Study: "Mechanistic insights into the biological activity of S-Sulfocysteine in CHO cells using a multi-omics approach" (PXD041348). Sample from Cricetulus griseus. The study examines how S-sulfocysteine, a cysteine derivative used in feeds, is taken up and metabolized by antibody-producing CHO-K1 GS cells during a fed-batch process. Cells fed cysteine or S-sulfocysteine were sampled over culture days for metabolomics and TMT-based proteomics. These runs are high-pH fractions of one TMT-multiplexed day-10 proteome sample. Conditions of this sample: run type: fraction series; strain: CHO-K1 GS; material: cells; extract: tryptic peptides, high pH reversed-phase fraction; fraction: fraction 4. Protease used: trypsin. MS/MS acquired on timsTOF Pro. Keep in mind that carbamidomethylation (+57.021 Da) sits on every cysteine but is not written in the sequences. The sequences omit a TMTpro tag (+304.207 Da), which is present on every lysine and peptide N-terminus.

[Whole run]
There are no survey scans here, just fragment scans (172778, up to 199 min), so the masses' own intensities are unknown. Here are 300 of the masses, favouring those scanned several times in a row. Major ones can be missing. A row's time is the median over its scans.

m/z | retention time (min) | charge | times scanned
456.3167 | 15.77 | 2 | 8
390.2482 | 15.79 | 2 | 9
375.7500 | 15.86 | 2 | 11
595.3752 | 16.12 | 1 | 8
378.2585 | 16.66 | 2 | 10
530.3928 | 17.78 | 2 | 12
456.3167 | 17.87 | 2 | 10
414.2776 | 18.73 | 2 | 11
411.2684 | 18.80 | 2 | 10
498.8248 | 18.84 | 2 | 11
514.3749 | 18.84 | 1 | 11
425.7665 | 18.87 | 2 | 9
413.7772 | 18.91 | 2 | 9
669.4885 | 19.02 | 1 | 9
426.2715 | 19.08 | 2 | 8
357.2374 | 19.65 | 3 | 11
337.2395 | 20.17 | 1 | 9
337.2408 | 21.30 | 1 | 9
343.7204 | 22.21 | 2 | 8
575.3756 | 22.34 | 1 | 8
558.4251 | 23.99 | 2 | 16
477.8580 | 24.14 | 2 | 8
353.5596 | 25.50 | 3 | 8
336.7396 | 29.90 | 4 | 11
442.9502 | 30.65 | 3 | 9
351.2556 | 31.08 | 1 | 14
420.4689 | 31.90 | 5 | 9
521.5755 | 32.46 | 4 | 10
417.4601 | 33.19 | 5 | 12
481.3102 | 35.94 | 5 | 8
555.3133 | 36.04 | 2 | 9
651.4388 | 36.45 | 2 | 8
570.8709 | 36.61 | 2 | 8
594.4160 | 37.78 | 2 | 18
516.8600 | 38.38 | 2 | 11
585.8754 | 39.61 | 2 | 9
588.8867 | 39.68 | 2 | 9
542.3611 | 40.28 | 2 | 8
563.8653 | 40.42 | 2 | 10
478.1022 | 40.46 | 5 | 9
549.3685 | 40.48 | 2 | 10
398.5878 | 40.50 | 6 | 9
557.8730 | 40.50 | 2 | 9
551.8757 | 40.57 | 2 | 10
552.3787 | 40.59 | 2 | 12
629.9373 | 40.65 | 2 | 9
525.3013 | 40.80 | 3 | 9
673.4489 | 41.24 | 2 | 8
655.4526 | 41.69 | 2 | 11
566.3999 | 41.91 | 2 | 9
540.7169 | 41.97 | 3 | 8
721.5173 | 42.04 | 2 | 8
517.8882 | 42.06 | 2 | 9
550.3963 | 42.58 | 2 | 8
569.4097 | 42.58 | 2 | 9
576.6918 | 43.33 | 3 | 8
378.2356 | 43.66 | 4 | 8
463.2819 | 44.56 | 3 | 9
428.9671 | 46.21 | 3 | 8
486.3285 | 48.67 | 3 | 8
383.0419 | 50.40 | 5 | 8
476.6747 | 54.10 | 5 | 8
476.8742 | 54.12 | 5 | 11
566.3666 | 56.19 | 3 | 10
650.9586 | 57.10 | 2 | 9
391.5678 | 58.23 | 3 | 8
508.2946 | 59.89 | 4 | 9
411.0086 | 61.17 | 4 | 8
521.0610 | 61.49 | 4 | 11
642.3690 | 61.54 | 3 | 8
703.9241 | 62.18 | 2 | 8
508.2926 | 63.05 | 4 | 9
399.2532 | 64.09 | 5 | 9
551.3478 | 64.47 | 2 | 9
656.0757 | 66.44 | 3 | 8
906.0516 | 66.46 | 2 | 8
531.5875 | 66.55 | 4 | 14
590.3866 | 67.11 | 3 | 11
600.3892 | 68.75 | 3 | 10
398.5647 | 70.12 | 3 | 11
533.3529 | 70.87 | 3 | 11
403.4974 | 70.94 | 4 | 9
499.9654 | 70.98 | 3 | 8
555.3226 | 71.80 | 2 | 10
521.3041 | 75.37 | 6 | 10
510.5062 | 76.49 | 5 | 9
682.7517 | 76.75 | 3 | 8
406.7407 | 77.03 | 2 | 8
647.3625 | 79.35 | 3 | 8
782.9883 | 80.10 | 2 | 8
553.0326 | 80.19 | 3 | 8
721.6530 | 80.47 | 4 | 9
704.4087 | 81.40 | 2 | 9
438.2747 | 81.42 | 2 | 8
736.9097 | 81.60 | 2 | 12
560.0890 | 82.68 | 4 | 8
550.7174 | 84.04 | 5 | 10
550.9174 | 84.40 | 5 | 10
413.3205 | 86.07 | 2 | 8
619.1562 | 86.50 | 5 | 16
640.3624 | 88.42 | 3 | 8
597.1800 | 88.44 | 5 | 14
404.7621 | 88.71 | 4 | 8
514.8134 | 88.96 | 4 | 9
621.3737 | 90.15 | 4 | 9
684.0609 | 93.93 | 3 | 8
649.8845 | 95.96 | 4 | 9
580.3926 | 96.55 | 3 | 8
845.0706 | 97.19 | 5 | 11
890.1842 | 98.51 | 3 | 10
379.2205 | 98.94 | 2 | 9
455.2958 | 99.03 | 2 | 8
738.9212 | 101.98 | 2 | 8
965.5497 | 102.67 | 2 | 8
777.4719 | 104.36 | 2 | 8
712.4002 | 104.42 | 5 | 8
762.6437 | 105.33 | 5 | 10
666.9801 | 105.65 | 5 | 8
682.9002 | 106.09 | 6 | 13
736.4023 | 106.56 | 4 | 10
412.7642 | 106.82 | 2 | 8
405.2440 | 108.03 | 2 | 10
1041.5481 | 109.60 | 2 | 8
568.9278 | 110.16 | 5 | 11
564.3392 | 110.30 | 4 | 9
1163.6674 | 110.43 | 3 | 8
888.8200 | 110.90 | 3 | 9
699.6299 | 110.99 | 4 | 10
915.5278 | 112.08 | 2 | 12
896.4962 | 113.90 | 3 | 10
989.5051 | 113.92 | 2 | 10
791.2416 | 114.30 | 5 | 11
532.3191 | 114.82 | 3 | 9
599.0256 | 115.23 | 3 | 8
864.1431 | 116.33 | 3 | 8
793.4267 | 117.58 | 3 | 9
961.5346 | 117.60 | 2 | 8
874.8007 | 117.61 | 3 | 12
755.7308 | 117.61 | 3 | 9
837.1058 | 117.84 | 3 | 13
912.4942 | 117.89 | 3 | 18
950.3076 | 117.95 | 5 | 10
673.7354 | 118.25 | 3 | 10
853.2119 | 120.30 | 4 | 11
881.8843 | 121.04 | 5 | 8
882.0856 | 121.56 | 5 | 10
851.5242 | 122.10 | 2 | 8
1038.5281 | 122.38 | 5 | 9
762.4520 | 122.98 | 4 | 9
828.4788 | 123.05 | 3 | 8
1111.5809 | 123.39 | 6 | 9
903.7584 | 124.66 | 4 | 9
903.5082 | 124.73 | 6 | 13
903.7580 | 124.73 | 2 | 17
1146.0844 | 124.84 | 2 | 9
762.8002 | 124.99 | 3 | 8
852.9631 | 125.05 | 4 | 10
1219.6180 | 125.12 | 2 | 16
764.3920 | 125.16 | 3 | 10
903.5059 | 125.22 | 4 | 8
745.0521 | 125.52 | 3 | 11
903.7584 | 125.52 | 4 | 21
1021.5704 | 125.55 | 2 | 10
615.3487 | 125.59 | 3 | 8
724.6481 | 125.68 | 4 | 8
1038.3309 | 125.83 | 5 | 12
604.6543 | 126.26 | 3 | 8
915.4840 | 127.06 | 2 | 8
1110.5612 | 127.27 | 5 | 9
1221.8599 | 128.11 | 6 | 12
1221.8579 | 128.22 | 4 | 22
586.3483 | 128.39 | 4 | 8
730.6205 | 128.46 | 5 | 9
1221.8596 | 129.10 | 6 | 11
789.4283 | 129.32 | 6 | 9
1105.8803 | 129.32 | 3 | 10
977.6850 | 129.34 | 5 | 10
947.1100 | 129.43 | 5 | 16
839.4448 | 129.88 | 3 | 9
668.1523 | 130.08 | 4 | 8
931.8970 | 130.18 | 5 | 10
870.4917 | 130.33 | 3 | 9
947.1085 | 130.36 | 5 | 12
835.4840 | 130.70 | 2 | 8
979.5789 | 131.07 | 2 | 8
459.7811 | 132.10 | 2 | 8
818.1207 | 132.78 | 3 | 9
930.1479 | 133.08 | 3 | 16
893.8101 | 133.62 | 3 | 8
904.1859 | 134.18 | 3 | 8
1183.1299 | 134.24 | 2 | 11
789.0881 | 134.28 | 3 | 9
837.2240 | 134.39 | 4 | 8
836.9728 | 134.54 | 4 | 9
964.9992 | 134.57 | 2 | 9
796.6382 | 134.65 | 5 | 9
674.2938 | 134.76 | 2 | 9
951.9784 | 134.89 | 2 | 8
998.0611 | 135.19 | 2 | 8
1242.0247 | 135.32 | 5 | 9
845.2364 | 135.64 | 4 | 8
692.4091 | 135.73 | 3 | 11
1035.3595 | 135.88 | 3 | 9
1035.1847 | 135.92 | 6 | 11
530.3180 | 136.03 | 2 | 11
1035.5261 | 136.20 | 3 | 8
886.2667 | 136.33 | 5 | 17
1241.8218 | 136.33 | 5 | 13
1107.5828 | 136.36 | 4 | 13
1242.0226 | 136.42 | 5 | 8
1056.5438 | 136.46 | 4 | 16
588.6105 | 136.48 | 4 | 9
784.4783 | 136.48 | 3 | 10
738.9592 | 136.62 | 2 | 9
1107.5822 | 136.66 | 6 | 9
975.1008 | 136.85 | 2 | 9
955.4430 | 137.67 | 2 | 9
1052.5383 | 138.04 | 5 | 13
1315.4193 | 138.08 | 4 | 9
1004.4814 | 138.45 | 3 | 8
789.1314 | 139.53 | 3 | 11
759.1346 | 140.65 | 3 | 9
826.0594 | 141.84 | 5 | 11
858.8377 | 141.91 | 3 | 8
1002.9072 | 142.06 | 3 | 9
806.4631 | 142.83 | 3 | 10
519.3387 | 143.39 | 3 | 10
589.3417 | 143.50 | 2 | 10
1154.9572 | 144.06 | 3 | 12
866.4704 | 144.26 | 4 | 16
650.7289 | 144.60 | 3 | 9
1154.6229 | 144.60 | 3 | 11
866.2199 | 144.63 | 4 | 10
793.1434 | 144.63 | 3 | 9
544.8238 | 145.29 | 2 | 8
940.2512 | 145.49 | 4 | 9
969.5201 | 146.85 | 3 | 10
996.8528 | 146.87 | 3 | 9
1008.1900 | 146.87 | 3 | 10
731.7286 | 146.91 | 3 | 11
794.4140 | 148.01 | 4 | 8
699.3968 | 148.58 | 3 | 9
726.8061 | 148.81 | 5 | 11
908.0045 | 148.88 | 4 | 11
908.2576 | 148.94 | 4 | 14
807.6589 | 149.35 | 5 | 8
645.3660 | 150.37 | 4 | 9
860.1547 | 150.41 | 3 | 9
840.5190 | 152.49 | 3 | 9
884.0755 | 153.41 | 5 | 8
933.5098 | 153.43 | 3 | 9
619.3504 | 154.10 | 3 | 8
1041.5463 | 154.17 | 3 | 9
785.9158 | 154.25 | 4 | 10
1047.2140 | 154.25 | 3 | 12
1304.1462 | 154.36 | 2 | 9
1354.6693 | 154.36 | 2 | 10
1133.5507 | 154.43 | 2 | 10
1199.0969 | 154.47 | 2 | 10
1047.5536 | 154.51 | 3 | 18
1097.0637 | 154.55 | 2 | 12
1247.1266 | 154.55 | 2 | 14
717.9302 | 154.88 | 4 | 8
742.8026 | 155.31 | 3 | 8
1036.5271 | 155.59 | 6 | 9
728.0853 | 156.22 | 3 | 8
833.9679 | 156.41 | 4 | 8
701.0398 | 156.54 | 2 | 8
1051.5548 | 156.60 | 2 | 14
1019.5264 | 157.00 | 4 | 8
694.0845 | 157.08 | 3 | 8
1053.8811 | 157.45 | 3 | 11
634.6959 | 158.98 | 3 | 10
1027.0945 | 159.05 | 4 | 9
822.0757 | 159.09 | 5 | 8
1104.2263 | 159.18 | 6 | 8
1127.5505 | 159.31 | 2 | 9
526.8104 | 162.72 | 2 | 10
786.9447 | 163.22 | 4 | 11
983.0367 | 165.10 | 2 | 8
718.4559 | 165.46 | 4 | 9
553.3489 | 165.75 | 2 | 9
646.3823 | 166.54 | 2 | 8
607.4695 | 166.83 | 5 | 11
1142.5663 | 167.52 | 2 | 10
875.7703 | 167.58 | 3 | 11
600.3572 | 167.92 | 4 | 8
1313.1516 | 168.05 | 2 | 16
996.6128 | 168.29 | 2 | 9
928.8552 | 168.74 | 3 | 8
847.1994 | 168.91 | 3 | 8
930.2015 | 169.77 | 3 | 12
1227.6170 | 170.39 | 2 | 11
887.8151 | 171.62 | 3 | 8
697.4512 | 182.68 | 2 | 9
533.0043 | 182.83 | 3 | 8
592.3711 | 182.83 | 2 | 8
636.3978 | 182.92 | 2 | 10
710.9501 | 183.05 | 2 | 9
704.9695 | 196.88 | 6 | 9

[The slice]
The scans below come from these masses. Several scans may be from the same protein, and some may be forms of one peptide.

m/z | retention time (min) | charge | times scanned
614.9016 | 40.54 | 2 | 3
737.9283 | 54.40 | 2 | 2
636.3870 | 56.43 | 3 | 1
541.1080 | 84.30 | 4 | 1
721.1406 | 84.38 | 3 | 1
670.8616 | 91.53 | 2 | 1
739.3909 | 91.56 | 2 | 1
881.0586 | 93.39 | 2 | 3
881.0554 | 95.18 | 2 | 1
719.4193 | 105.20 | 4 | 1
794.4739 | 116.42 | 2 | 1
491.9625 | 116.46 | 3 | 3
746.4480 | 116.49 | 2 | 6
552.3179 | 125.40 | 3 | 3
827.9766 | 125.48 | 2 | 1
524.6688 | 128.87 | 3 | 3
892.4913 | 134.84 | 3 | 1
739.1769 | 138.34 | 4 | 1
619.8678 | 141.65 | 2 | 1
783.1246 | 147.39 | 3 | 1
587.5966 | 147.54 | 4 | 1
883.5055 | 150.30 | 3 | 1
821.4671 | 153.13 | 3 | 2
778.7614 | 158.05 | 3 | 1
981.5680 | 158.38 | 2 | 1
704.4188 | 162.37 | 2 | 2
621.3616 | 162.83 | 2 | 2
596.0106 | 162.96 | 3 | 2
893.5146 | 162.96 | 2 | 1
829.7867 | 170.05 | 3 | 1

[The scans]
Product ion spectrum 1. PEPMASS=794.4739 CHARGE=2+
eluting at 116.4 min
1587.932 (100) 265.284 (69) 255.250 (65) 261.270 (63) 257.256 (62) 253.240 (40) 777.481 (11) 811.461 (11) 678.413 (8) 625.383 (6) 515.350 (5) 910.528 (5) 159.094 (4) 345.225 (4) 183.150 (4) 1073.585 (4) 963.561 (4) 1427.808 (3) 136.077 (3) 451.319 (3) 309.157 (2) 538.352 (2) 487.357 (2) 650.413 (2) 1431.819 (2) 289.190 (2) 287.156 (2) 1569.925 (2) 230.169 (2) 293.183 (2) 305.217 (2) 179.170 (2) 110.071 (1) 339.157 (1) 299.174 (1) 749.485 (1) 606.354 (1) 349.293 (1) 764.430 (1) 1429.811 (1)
Peptide call: PIYVWSSK - fairly high
Source protein: Endoplasmin (Hsp90b1, G3HQM6)
Fragment annotation:
136.077  Imm-Y
159.094  Imm-W
451.319  y1
487.357  a2
515.350  b2
538.352  y2
625.383  y3
650.413  a3
678.413  b3
749.485  a4
777.481  b4
811.461  y4
910.528  y5
963.561  b5
1073.585  y6
1587.932  prec

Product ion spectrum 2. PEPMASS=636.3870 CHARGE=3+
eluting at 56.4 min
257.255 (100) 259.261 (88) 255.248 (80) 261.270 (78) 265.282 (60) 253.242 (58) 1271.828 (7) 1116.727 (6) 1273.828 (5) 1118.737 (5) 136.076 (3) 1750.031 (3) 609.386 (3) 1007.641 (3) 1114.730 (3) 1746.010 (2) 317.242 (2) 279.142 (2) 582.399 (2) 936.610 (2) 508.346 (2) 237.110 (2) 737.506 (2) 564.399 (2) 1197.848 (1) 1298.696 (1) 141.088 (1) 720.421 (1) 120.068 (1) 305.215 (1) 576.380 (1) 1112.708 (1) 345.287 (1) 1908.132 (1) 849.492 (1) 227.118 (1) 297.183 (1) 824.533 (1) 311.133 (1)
Peptide call: KAQAYQTGK - medium
Source protein: Endoplasmin (Hsp90b1, G3HQM6), if the peptide is right
Fragment annotation:
136.076  Imm-Y
305.215  whole tag
508.346  y2
609.386  y3
720.421  y4-NH3
737.506  b1
936.610  b3
1007.641  b4

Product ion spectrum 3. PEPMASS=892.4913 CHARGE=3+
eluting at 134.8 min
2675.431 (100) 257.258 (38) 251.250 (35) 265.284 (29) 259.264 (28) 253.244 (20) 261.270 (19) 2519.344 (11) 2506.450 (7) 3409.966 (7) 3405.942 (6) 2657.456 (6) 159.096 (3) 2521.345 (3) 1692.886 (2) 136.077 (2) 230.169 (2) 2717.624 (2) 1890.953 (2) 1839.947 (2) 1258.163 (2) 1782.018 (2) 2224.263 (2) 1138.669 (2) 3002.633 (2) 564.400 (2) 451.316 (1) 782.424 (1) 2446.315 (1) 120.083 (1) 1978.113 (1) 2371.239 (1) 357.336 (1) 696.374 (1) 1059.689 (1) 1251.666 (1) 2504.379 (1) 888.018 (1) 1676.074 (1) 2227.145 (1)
Peptide call: YNDTFWKEFGTNIK - fairly high
Source protein: Endoplasmin (Hsp90b1, G3HQM6)
Fragment annotation:
120.083  Imm-F
136.077  Imm-Y
451.316  y1
564.400  y2
782.424  b7++
1692.886  b8
1839.947  b9

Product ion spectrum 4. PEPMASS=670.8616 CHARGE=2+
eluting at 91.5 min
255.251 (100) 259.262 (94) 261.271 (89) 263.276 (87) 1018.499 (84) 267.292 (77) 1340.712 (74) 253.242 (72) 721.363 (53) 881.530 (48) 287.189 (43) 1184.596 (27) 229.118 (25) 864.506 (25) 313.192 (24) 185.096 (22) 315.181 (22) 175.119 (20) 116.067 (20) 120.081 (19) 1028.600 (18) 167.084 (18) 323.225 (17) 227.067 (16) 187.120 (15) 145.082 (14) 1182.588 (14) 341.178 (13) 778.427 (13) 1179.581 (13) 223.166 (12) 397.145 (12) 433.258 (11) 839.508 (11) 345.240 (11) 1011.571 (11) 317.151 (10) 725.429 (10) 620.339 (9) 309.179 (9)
Peptide call: VTDTGVGMTR - medium
Source protein: Endoplasmin (Hsp90b1, G3HQM6), if the peptide is right
Fragment annotation:
175.119  y1
721.363  y7
778.427  b5
1340.712  prec

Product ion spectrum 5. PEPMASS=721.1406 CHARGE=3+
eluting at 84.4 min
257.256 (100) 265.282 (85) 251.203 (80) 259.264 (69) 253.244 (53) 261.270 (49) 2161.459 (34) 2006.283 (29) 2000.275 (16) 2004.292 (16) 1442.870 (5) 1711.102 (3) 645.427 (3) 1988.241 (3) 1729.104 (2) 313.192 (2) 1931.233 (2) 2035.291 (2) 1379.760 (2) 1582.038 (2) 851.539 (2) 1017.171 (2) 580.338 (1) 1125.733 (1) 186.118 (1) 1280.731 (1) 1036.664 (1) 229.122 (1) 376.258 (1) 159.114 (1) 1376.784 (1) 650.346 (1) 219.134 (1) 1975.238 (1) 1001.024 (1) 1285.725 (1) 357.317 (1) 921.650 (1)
Peptide call: ALKDKIEK - fairly high
Source protein: Endoplasmin (Hsp90b1, G3HQM6)
Fragment annotation:
376.258  b1
921.650  b3
1036.664  b4
1125.733  y4
1582.038  b6
1711.102  b7

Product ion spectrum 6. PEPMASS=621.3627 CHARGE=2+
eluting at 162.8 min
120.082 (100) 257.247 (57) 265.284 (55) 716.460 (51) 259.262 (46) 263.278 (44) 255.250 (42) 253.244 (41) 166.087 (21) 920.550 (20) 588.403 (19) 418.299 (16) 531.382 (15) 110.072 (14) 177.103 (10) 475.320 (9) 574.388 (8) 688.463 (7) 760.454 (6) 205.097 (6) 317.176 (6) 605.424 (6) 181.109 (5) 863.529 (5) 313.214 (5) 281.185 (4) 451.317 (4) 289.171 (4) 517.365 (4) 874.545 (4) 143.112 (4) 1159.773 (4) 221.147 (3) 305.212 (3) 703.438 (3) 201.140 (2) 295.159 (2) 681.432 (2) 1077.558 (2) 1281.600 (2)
Peptide call: LIGQFGVGF - medium; or IIGQFGVGF - very low
These differ only by I and L, which have the same mass.
Source protein: Endoplasmin (Hsp90b1, G3HQM6)
Fragment annotation for the leading candidate:
120.082  Imm-F
166.087  y1
205.097  y2-H2O
305.212  whole tag
418.299  b1
531.382  b2
588.403  b3
688.463  a4
716.460  b4
863.529  b5
920.550  b6

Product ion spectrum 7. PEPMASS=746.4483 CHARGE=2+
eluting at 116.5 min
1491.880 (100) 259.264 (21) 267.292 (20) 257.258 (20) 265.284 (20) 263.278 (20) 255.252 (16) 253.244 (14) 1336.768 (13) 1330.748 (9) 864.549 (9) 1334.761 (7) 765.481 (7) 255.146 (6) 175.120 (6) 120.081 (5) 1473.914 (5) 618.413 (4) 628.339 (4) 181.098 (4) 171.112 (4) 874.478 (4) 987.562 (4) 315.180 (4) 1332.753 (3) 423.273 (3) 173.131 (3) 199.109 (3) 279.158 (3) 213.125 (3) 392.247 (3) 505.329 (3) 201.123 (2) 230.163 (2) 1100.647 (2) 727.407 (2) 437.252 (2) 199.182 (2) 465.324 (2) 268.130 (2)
Peptide call: SILFVPTSAPR - high
Source protein: Endoplasmin (Hsp90b1, G3HQM6)
Fragment annotation:
120.081  Imm-F
175.120  y1
255.146  y2-NH3
392.247  b1
505.329  b2
618.413  b3
628.339  y6
727.407  y7
765.481  b4
864.549  b5
874.478  y8
987.562  y9
1100.647  y10
1491.880  prec

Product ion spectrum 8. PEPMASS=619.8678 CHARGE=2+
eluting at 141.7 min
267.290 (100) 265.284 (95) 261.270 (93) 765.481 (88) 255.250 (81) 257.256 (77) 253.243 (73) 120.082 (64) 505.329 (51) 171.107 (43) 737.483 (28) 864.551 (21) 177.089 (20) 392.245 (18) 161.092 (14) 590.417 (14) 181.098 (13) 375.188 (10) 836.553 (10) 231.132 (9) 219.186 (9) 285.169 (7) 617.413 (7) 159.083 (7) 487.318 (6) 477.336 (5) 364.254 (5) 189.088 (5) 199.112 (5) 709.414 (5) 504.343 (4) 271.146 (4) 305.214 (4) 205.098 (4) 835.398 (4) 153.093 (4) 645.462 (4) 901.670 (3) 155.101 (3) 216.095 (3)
Compared with scan 7, this peptide measures about 253.16 Da lighter. Recurring here: that scan's b1, b2, b4 and b5. Moved by the same mass: scan 7's y6 to 375.188 (y4 here).
Peptide call: SILFVPTSA - high
Source protein: Endoplasmin (Hsp90b1, G3HQM6)
Fragment annotation:
120.082  Imm-F
177.089  y2
305.214  whole tag
364.254  a1
375.188  y4
392.245  b1
477.336  a2
487.318  b2-H2O
505.329  b2
590.417  a3
737.483  a4
765.481  b4
836.553  a5
864.551  b5

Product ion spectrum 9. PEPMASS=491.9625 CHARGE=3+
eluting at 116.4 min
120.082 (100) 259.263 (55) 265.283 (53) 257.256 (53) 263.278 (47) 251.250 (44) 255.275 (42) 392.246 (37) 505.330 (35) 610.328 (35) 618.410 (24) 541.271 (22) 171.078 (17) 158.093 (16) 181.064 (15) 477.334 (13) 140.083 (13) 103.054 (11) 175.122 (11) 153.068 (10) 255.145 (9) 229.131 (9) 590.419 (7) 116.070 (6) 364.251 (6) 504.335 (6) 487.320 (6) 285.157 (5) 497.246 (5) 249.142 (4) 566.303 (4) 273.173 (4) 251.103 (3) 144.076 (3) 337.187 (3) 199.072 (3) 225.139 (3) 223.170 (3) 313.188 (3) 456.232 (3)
Compared with scan 7, the neutral mass is about 18.02 Da lighter. Shared peaks include that scan's b1, b2, b3 and y1. Shifted by that mass: scan 7's y6 to 610.328.
Peptide call: SILFVPT(-18.01)SAPR - low; or SILFVPTS(-18.01)APR - very low
These differ only in where the modification sits.
Source protein: Endoplasmin (Hsp90b1, G3HQM6)
Fragment annotation for the leading candidate:
120.082  Imm-F
158.093  y1-NH3
171.078  internal T(-18.01)S
175.122  y1
255.145  y2-NH3
364.251  a1
392.246  b1
477.334  a2
487.320  b2-H2O
505.330  b2
590.419  a3
610.328  y6
618.410  b3

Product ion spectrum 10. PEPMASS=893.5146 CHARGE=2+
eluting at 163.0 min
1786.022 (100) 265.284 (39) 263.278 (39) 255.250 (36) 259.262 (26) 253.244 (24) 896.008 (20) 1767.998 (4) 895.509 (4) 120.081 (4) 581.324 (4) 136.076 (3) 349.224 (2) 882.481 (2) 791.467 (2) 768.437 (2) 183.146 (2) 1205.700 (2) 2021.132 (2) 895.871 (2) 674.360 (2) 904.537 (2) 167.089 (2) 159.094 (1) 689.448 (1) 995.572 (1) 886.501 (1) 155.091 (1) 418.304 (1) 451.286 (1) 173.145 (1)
Peptide call: FEPLLNWMK - medium
Source protein: Endoplasmin (Hsp90b1, G3HQM6), if the peptide is right
Fragment annotation:
120.081  Imm-F
159.094  Imm-W
581.324  b2
768.437  y3
791.467  b4
882.481  y4
904.537  b5
995.572  y5
1205.700  y7
1786.022  prec

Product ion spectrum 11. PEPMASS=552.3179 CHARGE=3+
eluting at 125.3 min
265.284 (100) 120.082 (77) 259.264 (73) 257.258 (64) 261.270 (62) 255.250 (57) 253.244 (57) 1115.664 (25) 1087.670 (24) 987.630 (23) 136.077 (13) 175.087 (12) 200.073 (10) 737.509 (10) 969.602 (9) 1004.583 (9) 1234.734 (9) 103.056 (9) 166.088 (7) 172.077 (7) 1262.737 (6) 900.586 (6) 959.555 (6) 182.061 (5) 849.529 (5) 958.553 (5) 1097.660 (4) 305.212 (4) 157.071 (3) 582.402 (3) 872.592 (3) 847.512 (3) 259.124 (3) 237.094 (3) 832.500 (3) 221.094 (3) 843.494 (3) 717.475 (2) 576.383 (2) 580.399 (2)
Peptide call: KYSQFINF - high
Source protein: Endoplasmin (Hsp90b1, G3HQM6)
Fragment annotation:
120.082  Imm-F
136.077  Imm-Y
166.088  y1
737.509  b1
872.592  a2
900.586  b2
969.602  b3-H2O
987.630  b3
1097.660  b4-H2O
1115.664  b4
1262.737  b5

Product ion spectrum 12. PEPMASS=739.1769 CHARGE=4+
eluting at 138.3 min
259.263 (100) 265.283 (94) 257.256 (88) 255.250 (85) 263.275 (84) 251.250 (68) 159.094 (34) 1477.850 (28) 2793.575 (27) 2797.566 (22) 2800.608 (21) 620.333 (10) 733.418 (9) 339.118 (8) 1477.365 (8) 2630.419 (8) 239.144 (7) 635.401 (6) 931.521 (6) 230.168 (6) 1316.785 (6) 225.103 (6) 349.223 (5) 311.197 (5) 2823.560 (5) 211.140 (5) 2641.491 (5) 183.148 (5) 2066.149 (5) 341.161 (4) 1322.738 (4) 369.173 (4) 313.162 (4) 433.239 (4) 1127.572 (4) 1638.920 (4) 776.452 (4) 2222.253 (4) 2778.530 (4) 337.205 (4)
Peptide call: WELMNDIKPIWQRPSK - low
Source protein: Endoplasmin (Hsp90b1, G3HQM6), if the peptide is right
Fragment annotation:
159.094  Imm-W
620.333  b2
635.401  y3
733.418  b3
1638.920  b8

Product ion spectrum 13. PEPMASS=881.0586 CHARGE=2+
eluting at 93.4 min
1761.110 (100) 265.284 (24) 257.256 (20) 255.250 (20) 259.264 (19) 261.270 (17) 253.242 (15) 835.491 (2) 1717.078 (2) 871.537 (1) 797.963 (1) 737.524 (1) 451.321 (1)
Peptide call: KTLDMIK - fairly high
Source protein: Endoplasmin (Hsp90b1, G3HQM6)
Fragment annotation:
451.321  y1
737.524  b1
1761.110  prec

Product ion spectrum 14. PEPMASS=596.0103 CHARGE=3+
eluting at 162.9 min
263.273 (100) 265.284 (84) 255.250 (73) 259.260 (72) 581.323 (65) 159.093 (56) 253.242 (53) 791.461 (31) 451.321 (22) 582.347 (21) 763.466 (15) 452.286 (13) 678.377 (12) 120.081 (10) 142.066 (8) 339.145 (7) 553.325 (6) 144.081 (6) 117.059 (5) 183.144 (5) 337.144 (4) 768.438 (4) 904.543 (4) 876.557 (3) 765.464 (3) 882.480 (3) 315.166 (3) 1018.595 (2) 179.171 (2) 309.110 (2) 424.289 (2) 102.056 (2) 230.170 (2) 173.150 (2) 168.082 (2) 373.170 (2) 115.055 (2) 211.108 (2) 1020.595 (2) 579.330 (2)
Peptide call: FEPLLNWMK - high
Source protein: Endoplasmin (Hsp90b1, G3HQM6)
Fragment annotation:
102.056  Imm-E
120.081  Imm-F
159.093  Imm-W
424.289  a1
451.321  y1
452.286  b1
553.325  a2
581.323  b2
678.377  b3
763.466  a4
768.438  y3
791.461  b4
882.480  y4
904.543  b5
1018.595  b6

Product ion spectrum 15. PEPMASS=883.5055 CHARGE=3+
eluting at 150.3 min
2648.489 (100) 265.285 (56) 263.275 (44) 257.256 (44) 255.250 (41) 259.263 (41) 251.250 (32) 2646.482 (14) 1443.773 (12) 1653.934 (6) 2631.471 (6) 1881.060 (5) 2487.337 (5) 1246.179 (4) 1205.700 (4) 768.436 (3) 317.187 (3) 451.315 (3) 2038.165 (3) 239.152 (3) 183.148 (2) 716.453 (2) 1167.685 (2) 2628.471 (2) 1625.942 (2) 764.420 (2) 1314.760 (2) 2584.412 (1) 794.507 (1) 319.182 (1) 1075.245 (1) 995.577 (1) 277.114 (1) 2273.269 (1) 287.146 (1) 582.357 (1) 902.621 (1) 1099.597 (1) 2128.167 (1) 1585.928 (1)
Relative to scan 14, the neutral mass is about 862.49 Da heavier. Shared peaks include that scan's y1 and y3. Moved by the same mass: scan 14's b1 to 1314.760 (b6 here), b4 to 1653.934 (b9 here), b6 to 1881.060 (b11 here).
Peptide call: ATEKEFEPLLNWMK - fairly high
Source protein: Endoplasmin (Hsp90b1, G3HQM6)
Fragment annotation:
451.315  y1
582.357  y2
768.436  y3
995.577  y5
1099.597  b13++
1167.685  b5
1205.700  y7
1314.760  b6
1443.773  b7
1625.942  a9
1653.934  b9
1881.060  b11
2273.269  y13
2648.489  prec

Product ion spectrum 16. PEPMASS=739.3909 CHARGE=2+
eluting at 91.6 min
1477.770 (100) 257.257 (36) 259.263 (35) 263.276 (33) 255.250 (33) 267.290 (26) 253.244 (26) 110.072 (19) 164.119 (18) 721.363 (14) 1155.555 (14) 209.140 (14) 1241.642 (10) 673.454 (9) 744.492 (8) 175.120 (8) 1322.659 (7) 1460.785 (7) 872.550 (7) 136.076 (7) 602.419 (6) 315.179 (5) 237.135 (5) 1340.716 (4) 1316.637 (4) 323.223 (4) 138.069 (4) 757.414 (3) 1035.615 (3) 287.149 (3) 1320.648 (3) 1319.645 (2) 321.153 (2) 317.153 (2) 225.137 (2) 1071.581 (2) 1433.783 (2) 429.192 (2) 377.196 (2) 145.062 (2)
Peptide call: HVTDTGVGMTR - low
Source protein: Endoplasmin (Hsp90b1, G3HQM6), if the peptide is right
Fragment annotation:
110.072  Imm-H
175.120  y1
721.363  y7
757.414  b4
1071.581  b8
1477.770  prec

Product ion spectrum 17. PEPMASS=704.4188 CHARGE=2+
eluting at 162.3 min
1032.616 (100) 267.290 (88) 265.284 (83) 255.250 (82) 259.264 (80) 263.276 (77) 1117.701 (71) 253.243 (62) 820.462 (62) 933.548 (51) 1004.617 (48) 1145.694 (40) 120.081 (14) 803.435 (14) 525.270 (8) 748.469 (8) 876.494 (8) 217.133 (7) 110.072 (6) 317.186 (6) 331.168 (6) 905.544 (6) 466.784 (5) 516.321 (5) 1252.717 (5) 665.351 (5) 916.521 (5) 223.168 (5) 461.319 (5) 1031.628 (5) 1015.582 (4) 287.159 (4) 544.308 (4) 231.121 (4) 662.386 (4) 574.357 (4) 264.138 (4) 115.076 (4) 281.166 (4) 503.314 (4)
Peptide call: none found

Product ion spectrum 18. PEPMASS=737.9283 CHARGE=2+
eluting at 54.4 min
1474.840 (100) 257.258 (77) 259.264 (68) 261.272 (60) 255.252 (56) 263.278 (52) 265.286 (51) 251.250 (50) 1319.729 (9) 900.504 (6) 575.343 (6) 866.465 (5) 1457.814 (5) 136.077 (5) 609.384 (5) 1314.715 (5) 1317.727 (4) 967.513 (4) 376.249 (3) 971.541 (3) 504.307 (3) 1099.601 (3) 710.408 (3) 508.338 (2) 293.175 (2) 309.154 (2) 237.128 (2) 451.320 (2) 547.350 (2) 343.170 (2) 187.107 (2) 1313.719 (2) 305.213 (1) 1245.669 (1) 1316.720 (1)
Peptide call: AQAYQTGK - fairly high
Source protein: Endoplasmin (Hsp90b1, G3HQM6)
Fragment annotation:
136.077  Imm-Y
305.213  whole tag
376.249  b1
451.320  y1
504.307  b2
508.338  y2
547.350  a3
575.343  b3
609.384  y3
866.465  b5
900.504  y5
967.513  b6
971.541  y6
1099.601  y7
1474.840  prec

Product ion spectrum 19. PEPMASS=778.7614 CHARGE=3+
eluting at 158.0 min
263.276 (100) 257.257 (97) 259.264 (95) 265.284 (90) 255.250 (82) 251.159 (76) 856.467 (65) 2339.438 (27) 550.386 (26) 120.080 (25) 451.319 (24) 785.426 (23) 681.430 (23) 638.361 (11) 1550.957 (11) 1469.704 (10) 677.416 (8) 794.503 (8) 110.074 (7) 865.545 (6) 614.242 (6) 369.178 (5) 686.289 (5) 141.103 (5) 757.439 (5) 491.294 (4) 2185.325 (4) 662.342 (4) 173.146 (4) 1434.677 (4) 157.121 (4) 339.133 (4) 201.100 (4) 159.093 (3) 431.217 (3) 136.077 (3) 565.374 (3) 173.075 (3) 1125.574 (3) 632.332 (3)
Peptide call: WFFAPDGSQEALMVK - fairly high
Source protein: V-set and transmembrane domain-containing protein 4 (Vstm4, A0A8C2LEX0)
Fragment annotation:
120.080  Imm-F
159.093  Imm-W
451.319  y1
491.294  b1
550.386  y2
614.242  internal PDGSQE
638.361  b2
681.430  y3
757.439  a3
785.426  b3
794.503  y4
856.467  b4
865.545  y5
1125.574  b7
1469.704  b10

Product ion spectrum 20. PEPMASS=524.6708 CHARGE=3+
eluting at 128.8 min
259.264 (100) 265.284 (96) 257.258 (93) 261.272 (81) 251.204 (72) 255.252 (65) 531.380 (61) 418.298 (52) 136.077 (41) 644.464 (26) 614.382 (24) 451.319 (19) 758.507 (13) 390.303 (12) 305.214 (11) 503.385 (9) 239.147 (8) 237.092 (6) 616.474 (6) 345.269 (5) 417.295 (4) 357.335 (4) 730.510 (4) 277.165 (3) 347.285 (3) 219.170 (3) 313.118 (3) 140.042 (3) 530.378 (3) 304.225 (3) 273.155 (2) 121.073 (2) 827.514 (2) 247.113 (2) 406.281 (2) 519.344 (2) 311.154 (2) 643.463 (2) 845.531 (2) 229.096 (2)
Peptide call: LIINSLYK - high
Source protein: Endoplasmin (Hsp90b1, G3HQM6)
Fragment annotation:
136.077  Imm-Y
305.214  whole tag
390.303  a1
418.298  b1
451.319  y1
503.385  a2
531.380  b2
614.382  y2
616.474  a3
644.464  b3
730.510  a4
758.507  b4
845.531  b5

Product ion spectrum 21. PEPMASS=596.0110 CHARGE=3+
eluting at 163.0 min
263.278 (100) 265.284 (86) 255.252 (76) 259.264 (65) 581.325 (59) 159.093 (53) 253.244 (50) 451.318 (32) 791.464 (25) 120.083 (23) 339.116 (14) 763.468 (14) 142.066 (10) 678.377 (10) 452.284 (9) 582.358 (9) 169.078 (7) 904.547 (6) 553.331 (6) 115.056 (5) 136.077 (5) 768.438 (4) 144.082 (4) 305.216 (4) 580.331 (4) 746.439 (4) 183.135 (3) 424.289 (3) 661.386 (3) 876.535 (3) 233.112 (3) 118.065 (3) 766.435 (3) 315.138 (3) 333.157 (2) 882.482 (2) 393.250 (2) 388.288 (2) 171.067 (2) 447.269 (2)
Same precursor as scan 14 and at about the same time. Recurring here: scan 14's b1, b2, b3, b4, b5, y1, y3 and y4.
Peptide call: FEPLLNWMK - high
Source protein: Endoplasmin (Hsp90b1, G3HQM6)
Fragment annotation:
120.083  Imm-F
159.093  Imm-W
305.216  whole tag
424.289  a1
451.318  y1
452.284  b1
553.331  a2
581.325  b2
582.358  y2
678.377  b3
763.468  a4
768.438  y3
791.464  b4
882.482  y4
904.547  b5

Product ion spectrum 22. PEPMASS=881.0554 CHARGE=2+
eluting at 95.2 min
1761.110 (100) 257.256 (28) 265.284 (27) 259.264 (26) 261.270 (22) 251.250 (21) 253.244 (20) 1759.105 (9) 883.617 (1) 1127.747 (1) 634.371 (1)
Peptide call: TLDMIKK - fairly high
Source protein: Endoplasmin (Hsp90b1, G3HQM6)
Fragment annotation:
634.371  b3
883.617  y2
1127.747  y4
1761.110  prec

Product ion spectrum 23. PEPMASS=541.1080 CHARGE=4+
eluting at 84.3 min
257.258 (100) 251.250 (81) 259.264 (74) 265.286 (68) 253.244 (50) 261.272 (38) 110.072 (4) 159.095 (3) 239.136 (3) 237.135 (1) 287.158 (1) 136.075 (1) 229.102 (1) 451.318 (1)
Peptide call: ALKDKIEK - low
Source protein: Endoplasmin (Hsp90b1, G3HQM6), if the peptide is right
Fragment annotation:
451.318  y1

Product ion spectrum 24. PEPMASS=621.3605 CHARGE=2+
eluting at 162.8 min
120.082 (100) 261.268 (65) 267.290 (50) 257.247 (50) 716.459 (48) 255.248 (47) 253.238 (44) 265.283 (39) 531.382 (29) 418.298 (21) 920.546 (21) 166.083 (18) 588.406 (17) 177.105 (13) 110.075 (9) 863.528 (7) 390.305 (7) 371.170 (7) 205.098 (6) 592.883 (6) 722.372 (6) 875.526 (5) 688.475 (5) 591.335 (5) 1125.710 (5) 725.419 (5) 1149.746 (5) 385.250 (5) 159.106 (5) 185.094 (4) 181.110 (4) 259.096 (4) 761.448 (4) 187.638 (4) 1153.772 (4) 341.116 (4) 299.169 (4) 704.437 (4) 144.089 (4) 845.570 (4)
Peptide call: LIGQFGVGF - medium; or IIGQFGVGF - very low
These differ only by I and L, which have the same mass.
Source protein: Endoplasmin (Hsp90b1, G3HQM6)
Fragment annotation for the leading candidate:
120.082  Imm-F
166.083  y1
205.098  y2-H2O
299.169  internal IGQ
390.305  a1
418.298  b1
531.382  b2
588.406  b3
716.459  b4
863.528  b5
920.546  b6

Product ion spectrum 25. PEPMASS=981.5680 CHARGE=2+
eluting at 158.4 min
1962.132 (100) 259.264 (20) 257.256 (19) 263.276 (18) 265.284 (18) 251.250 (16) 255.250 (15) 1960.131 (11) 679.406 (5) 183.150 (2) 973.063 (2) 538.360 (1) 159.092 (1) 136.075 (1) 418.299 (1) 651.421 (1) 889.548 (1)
Peptide call: INFPIYVWSSK - medium
Source protein: Endoplasmin (Hsp90b1, G3HQM6), if the peptide is right
Fragment annotation:
136.075  Imm-Y
159.092  Imm-W
418.299  b1
538.360  y2
651.421  a3
679.406  b3
889.548  b5
973.063  prec-NH3++
1962.132  prec

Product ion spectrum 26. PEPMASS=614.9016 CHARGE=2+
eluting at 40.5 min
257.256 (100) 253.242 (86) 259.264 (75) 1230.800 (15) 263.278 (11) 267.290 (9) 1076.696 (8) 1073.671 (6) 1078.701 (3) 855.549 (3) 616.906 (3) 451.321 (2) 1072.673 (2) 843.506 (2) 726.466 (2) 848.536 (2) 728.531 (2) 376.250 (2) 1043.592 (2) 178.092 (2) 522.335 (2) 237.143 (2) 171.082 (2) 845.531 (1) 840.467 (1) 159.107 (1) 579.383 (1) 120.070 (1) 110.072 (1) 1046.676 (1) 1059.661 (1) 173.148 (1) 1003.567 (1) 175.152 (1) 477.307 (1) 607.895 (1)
Peptide call: no confident match

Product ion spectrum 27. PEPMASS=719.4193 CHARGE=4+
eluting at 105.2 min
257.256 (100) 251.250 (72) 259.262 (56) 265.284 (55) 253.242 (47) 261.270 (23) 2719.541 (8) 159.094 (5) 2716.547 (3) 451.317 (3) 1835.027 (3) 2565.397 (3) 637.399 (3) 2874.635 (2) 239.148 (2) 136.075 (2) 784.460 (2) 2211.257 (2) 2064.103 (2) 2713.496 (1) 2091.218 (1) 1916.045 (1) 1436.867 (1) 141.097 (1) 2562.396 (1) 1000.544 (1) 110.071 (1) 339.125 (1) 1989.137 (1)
Peptide call: KIADEKYNDTFWK - fairly high
Source protein: Endoplasmin (Hsp90b1, G3HQM6)
Fragment annotation:
136.075  Imm-Y
159.094  Imm-W
451.317  y1
637.399  y2
784.460  y3
1000.544  y5
2091.218  b10
2874.635  prec

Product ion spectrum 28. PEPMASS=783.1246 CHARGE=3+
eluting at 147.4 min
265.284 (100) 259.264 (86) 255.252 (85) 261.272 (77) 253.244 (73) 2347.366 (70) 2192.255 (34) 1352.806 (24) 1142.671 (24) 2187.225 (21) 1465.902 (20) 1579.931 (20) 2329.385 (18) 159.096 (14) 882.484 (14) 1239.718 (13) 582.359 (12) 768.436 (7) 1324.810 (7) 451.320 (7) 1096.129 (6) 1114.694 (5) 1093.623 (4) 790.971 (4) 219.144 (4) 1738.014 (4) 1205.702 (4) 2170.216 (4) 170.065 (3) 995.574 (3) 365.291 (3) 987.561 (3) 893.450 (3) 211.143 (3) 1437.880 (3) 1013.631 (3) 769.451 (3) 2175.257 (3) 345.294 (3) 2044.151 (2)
Against scan 15, the neutral mass is about 301.14 Da lighter. Shared peaks include scan 15's y1, y2, y3, y5 and y7. Moved by the same mass: scan 15's b6 to 1013.631 (b3 here), b9 to 1352.806 (b6 here), b11 to 1579.931 (b8 here).
Peptide call: KEFEPLLNWMK - high
Source protein: Endoplasmin (Hsp90b1, G3HQM6)
Fragment annotation:
451.320  y1
582.359  y2
768.436  y3
882.484  y4
995.574  y5
1013.631  b3
1142.671  b4
1205.702  y7
1239.718  b5
1324.810  a6
1352.806  b6
1465.902  b7
1579.931  b8
2347.366  prec

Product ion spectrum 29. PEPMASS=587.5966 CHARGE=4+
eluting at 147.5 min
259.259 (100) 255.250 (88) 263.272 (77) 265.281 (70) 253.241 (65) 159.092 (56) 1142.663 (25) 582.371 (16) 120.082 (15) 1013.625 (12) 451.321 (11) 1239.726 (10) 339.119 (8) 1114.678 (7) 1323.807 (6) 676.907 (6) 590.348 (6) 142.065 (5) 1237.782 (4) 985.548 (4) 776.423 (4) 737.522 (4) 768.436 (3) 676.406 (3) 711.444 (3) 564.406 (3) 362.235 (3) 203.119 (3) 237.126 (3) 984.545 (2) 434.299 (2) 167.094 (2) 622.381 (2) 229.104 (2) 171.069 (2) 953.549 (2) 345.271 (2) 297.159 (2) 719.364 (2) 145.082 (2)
Same neutral mass as scan 28, in a different charge state and at about the same time. The peaks in common include scan 28's b3, b4, b5, y1, y2 and y3.
Peptide call: KEFEPLLNWMK - high
Source protein: Endoplasmin (Hsp90b1, G3HQM6)
Fragment annotation:
120.082  Imm-F
159.092  Imm-W
434.299  y1-NH3
451.321  y1
582.371  y2
676.907  b6++
737.522  b1
768.436  y3
1013.625  b3
1114.678  a4
1142.663  b4
1239.726  b5

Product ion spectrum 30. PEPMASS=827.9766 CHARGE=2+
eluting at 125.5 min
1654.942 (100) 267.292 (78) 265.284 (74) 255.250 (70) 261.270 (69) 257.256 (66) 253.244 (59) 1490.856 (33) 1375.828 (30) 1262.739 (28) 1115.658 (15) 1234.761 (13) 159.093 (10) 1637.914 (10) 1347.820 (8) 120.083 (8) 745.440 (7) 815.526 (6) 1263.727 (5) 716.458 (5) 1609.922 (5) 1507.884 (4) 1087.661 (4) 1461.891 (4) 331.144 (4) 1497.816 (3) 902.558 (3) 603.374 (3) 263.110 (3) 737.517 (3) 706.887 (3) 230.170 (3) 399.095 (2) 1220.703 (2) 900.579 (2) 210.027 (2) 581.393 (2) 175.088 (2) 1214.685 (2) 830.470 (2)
The same neutral mass as scan 11, at another charge and at about the same time. The peaks in common include scan 11's b1, b2, b4 and b5.
Peptide call: KYSQFINF - medium
Source protein: Endoplasmin (Hsp90b1, G3HQM6), if the peptide is right
Fragment annotation:
120.083  Imm-F
737.517  b1
745.440  b7++
900.579  b2
1115.658  b4
1262.739  b5
1347.820  a6
1375.828  b6
1654.942  prec

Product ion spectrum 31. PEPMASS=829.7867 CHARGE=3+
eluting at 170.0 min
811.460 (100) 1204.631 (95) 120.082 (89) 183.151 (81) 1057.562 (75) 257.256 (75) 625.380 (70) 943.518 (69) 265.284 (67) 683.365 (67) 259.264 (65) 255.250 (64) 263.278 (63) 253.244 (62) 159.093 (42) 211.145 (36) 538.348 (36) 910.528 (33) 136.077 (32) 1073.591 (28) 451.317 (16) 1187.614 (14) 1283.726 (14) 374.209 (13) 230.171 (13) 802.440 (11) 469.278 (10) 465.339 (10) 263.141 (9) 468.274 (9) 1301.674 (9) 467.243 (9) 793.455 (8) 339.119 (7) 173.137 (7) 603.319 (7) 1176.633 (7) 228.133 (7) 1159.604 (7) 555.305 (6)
Against scan 1, the neutral mass is about 899.41 Da heavier. Shared peaks include scan 1's y1, y2, y3, y4, y5 and y6.
Peptide call: YSQFINFPIYVWSSK - high
Source protein: Endoplasmin (Hsp90b1, G3HQM6)
Fragment annotation:
120.082  Imm-F
136.077  Imm-Y
159.093  Imm-W
211.145  internal PI
228.133  internal IN
451.317  y1
468.274  b1
538.348  y2
555.305  b2
625.380  y3
683.365  b3
793.455  y4-H2O
811.460  y4
910.528  y5
943.518  b5
1057.562  b6
1073.591  y6
1176.633  a7
1187.614  b7-NH3
1204.631  b7
1283.726  y8
1301.674  b8

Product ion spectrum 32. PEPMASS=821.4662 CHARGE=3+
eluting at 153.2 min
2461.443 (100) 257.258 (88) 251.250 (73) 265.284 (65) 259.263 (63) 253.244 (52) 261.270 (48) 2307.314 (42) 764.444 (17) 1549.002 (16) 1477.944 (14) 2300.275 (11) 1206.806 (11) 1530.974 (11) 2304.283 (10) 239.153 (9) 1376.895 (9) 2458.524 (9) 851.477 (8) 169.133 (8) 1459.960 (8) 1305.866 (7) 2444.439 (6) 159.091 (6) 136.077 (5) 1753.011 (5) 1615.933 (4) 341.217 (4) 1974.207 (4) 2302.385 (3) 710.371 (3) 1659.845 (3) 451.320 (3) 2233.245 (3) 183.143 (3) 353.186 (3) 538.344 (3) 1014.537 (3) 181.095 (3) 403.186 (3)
Peptide call: EFEPLLNWMKDK - low
Source protein: Endoplasmin (Hsp90b1, G3HQM6), if the peptide is right
Fragment annotation:
159.091  Imm-W
451.320  y1
710.371  b3
1753.011  y9
Probable co-eluting peptide: KVTVLGVATAPTQVLSNGVPVSNFTYSPESK, 5+, precursor 821.47. Ions: y4 764.444, y5 851.477, y6 1014.537, b6 1206.806, b10 1549.002, y12 1659.845

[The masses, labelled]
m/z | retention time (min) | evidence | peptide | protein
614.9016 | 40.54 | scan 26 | unlabelled | -
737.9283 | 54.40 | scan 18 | AQAYQTGK | Hsp90b1
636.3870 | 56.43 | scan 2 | KAQAYQTGK (uncertain) | Hsp90b1, if the peptide is right
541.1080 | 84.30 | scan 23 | ALKDKIEK (uncertain) | Hsp90b1, if the peptide is right
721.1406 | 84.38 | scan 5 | ALKDKIEK | Hsp90b1
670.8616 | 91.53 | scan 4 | VTDTGVGMTR (uncertain) | Hsp90b1, if the peptide is right
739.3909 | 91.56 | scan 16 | HVTDTGVGMTR (uncertain) | Hsp90b1, if the peptide is right
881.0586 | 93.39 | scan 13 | KTLDMIK | Hsp90b1
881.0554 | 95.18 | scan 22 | TLDMIKK | Hsp90b1
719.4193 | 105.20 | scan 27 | KIADEKYNDTFWK | Hsp90b1
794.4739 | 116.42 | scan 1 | PIYVWSSK | Hsp90b1
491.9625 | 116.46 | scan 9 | SILFVPT(-18.01)SAPR (site uncertain) | Hsp90b1
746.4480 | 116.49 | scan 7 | SILFVPTSAPR | Hsp90b1
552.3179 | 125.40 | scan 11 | KYSQFINF | Hsp90b1
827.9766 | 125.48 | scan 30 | KYSQFINF (uncertain) | Hsp90b1, if the peptide is right
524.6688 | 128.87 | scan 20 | LIINSLYK | Hsp90b1
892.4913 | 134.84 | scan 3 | YNDTFWKEFGTNIK | Hsp90b1
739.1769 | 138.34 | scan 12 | WELMNDIKPIWQRPSK (uncertain) | Hsp90b1, if the peptide is right
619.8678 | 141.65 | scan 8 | SILFVPTSA | Hsp90b1
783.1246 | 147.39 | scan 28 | KEFEPLLNWMK | Hsp90b1
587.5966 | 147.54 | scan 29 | KEFEPLLNWMK | Hsp90b1
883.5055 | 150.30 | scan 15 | ATEKEFEPLLNWMK | Hsp90b1
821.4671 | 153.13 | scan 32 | EFEPLLNWMKDK (uncertain) | Hsp90b1, if the peptide is right
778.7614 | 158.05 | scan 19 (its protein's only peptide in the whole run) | WFFAPDGSQEALMVK | Vstm4 (rests on one peptide)
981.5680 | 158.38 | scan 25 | INFPIYVWSSK (uncertain) | Hsp90b1, if the peptide is right
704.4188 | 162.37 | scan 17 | unlabelled | -
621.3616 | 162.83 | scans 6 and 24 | LIGQFGVGF (I or L uncertain) | Hsp90b1
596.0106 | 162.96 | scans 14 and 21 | FEPLLNWMK | Hsp90b1
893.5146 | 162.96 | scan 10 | FEPLLNWMK (uncertain) | Hsp90b1, if the peptide is right
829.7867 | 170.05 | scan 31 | YSQFINFPIYVWSSK | Hsp90b1

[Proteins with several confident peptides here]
- Scans 1, 3, 5, 6, 7, 8, 9, 11, 13, 14, 15, 18, 20, 21, 22, 24, 27, 28, 29 and 31: 16 peptides of Endoplasmin (Hsp90b1, G3HQM6). These scans cover residues 88-95, 191-199, 270-285, 385-395, 467-493, 610-623, 626-633 and 664-671 of its 803 residues. Scans 2, 4, 10, 12, 16, 23, 25, 30 and 32 may belong here too.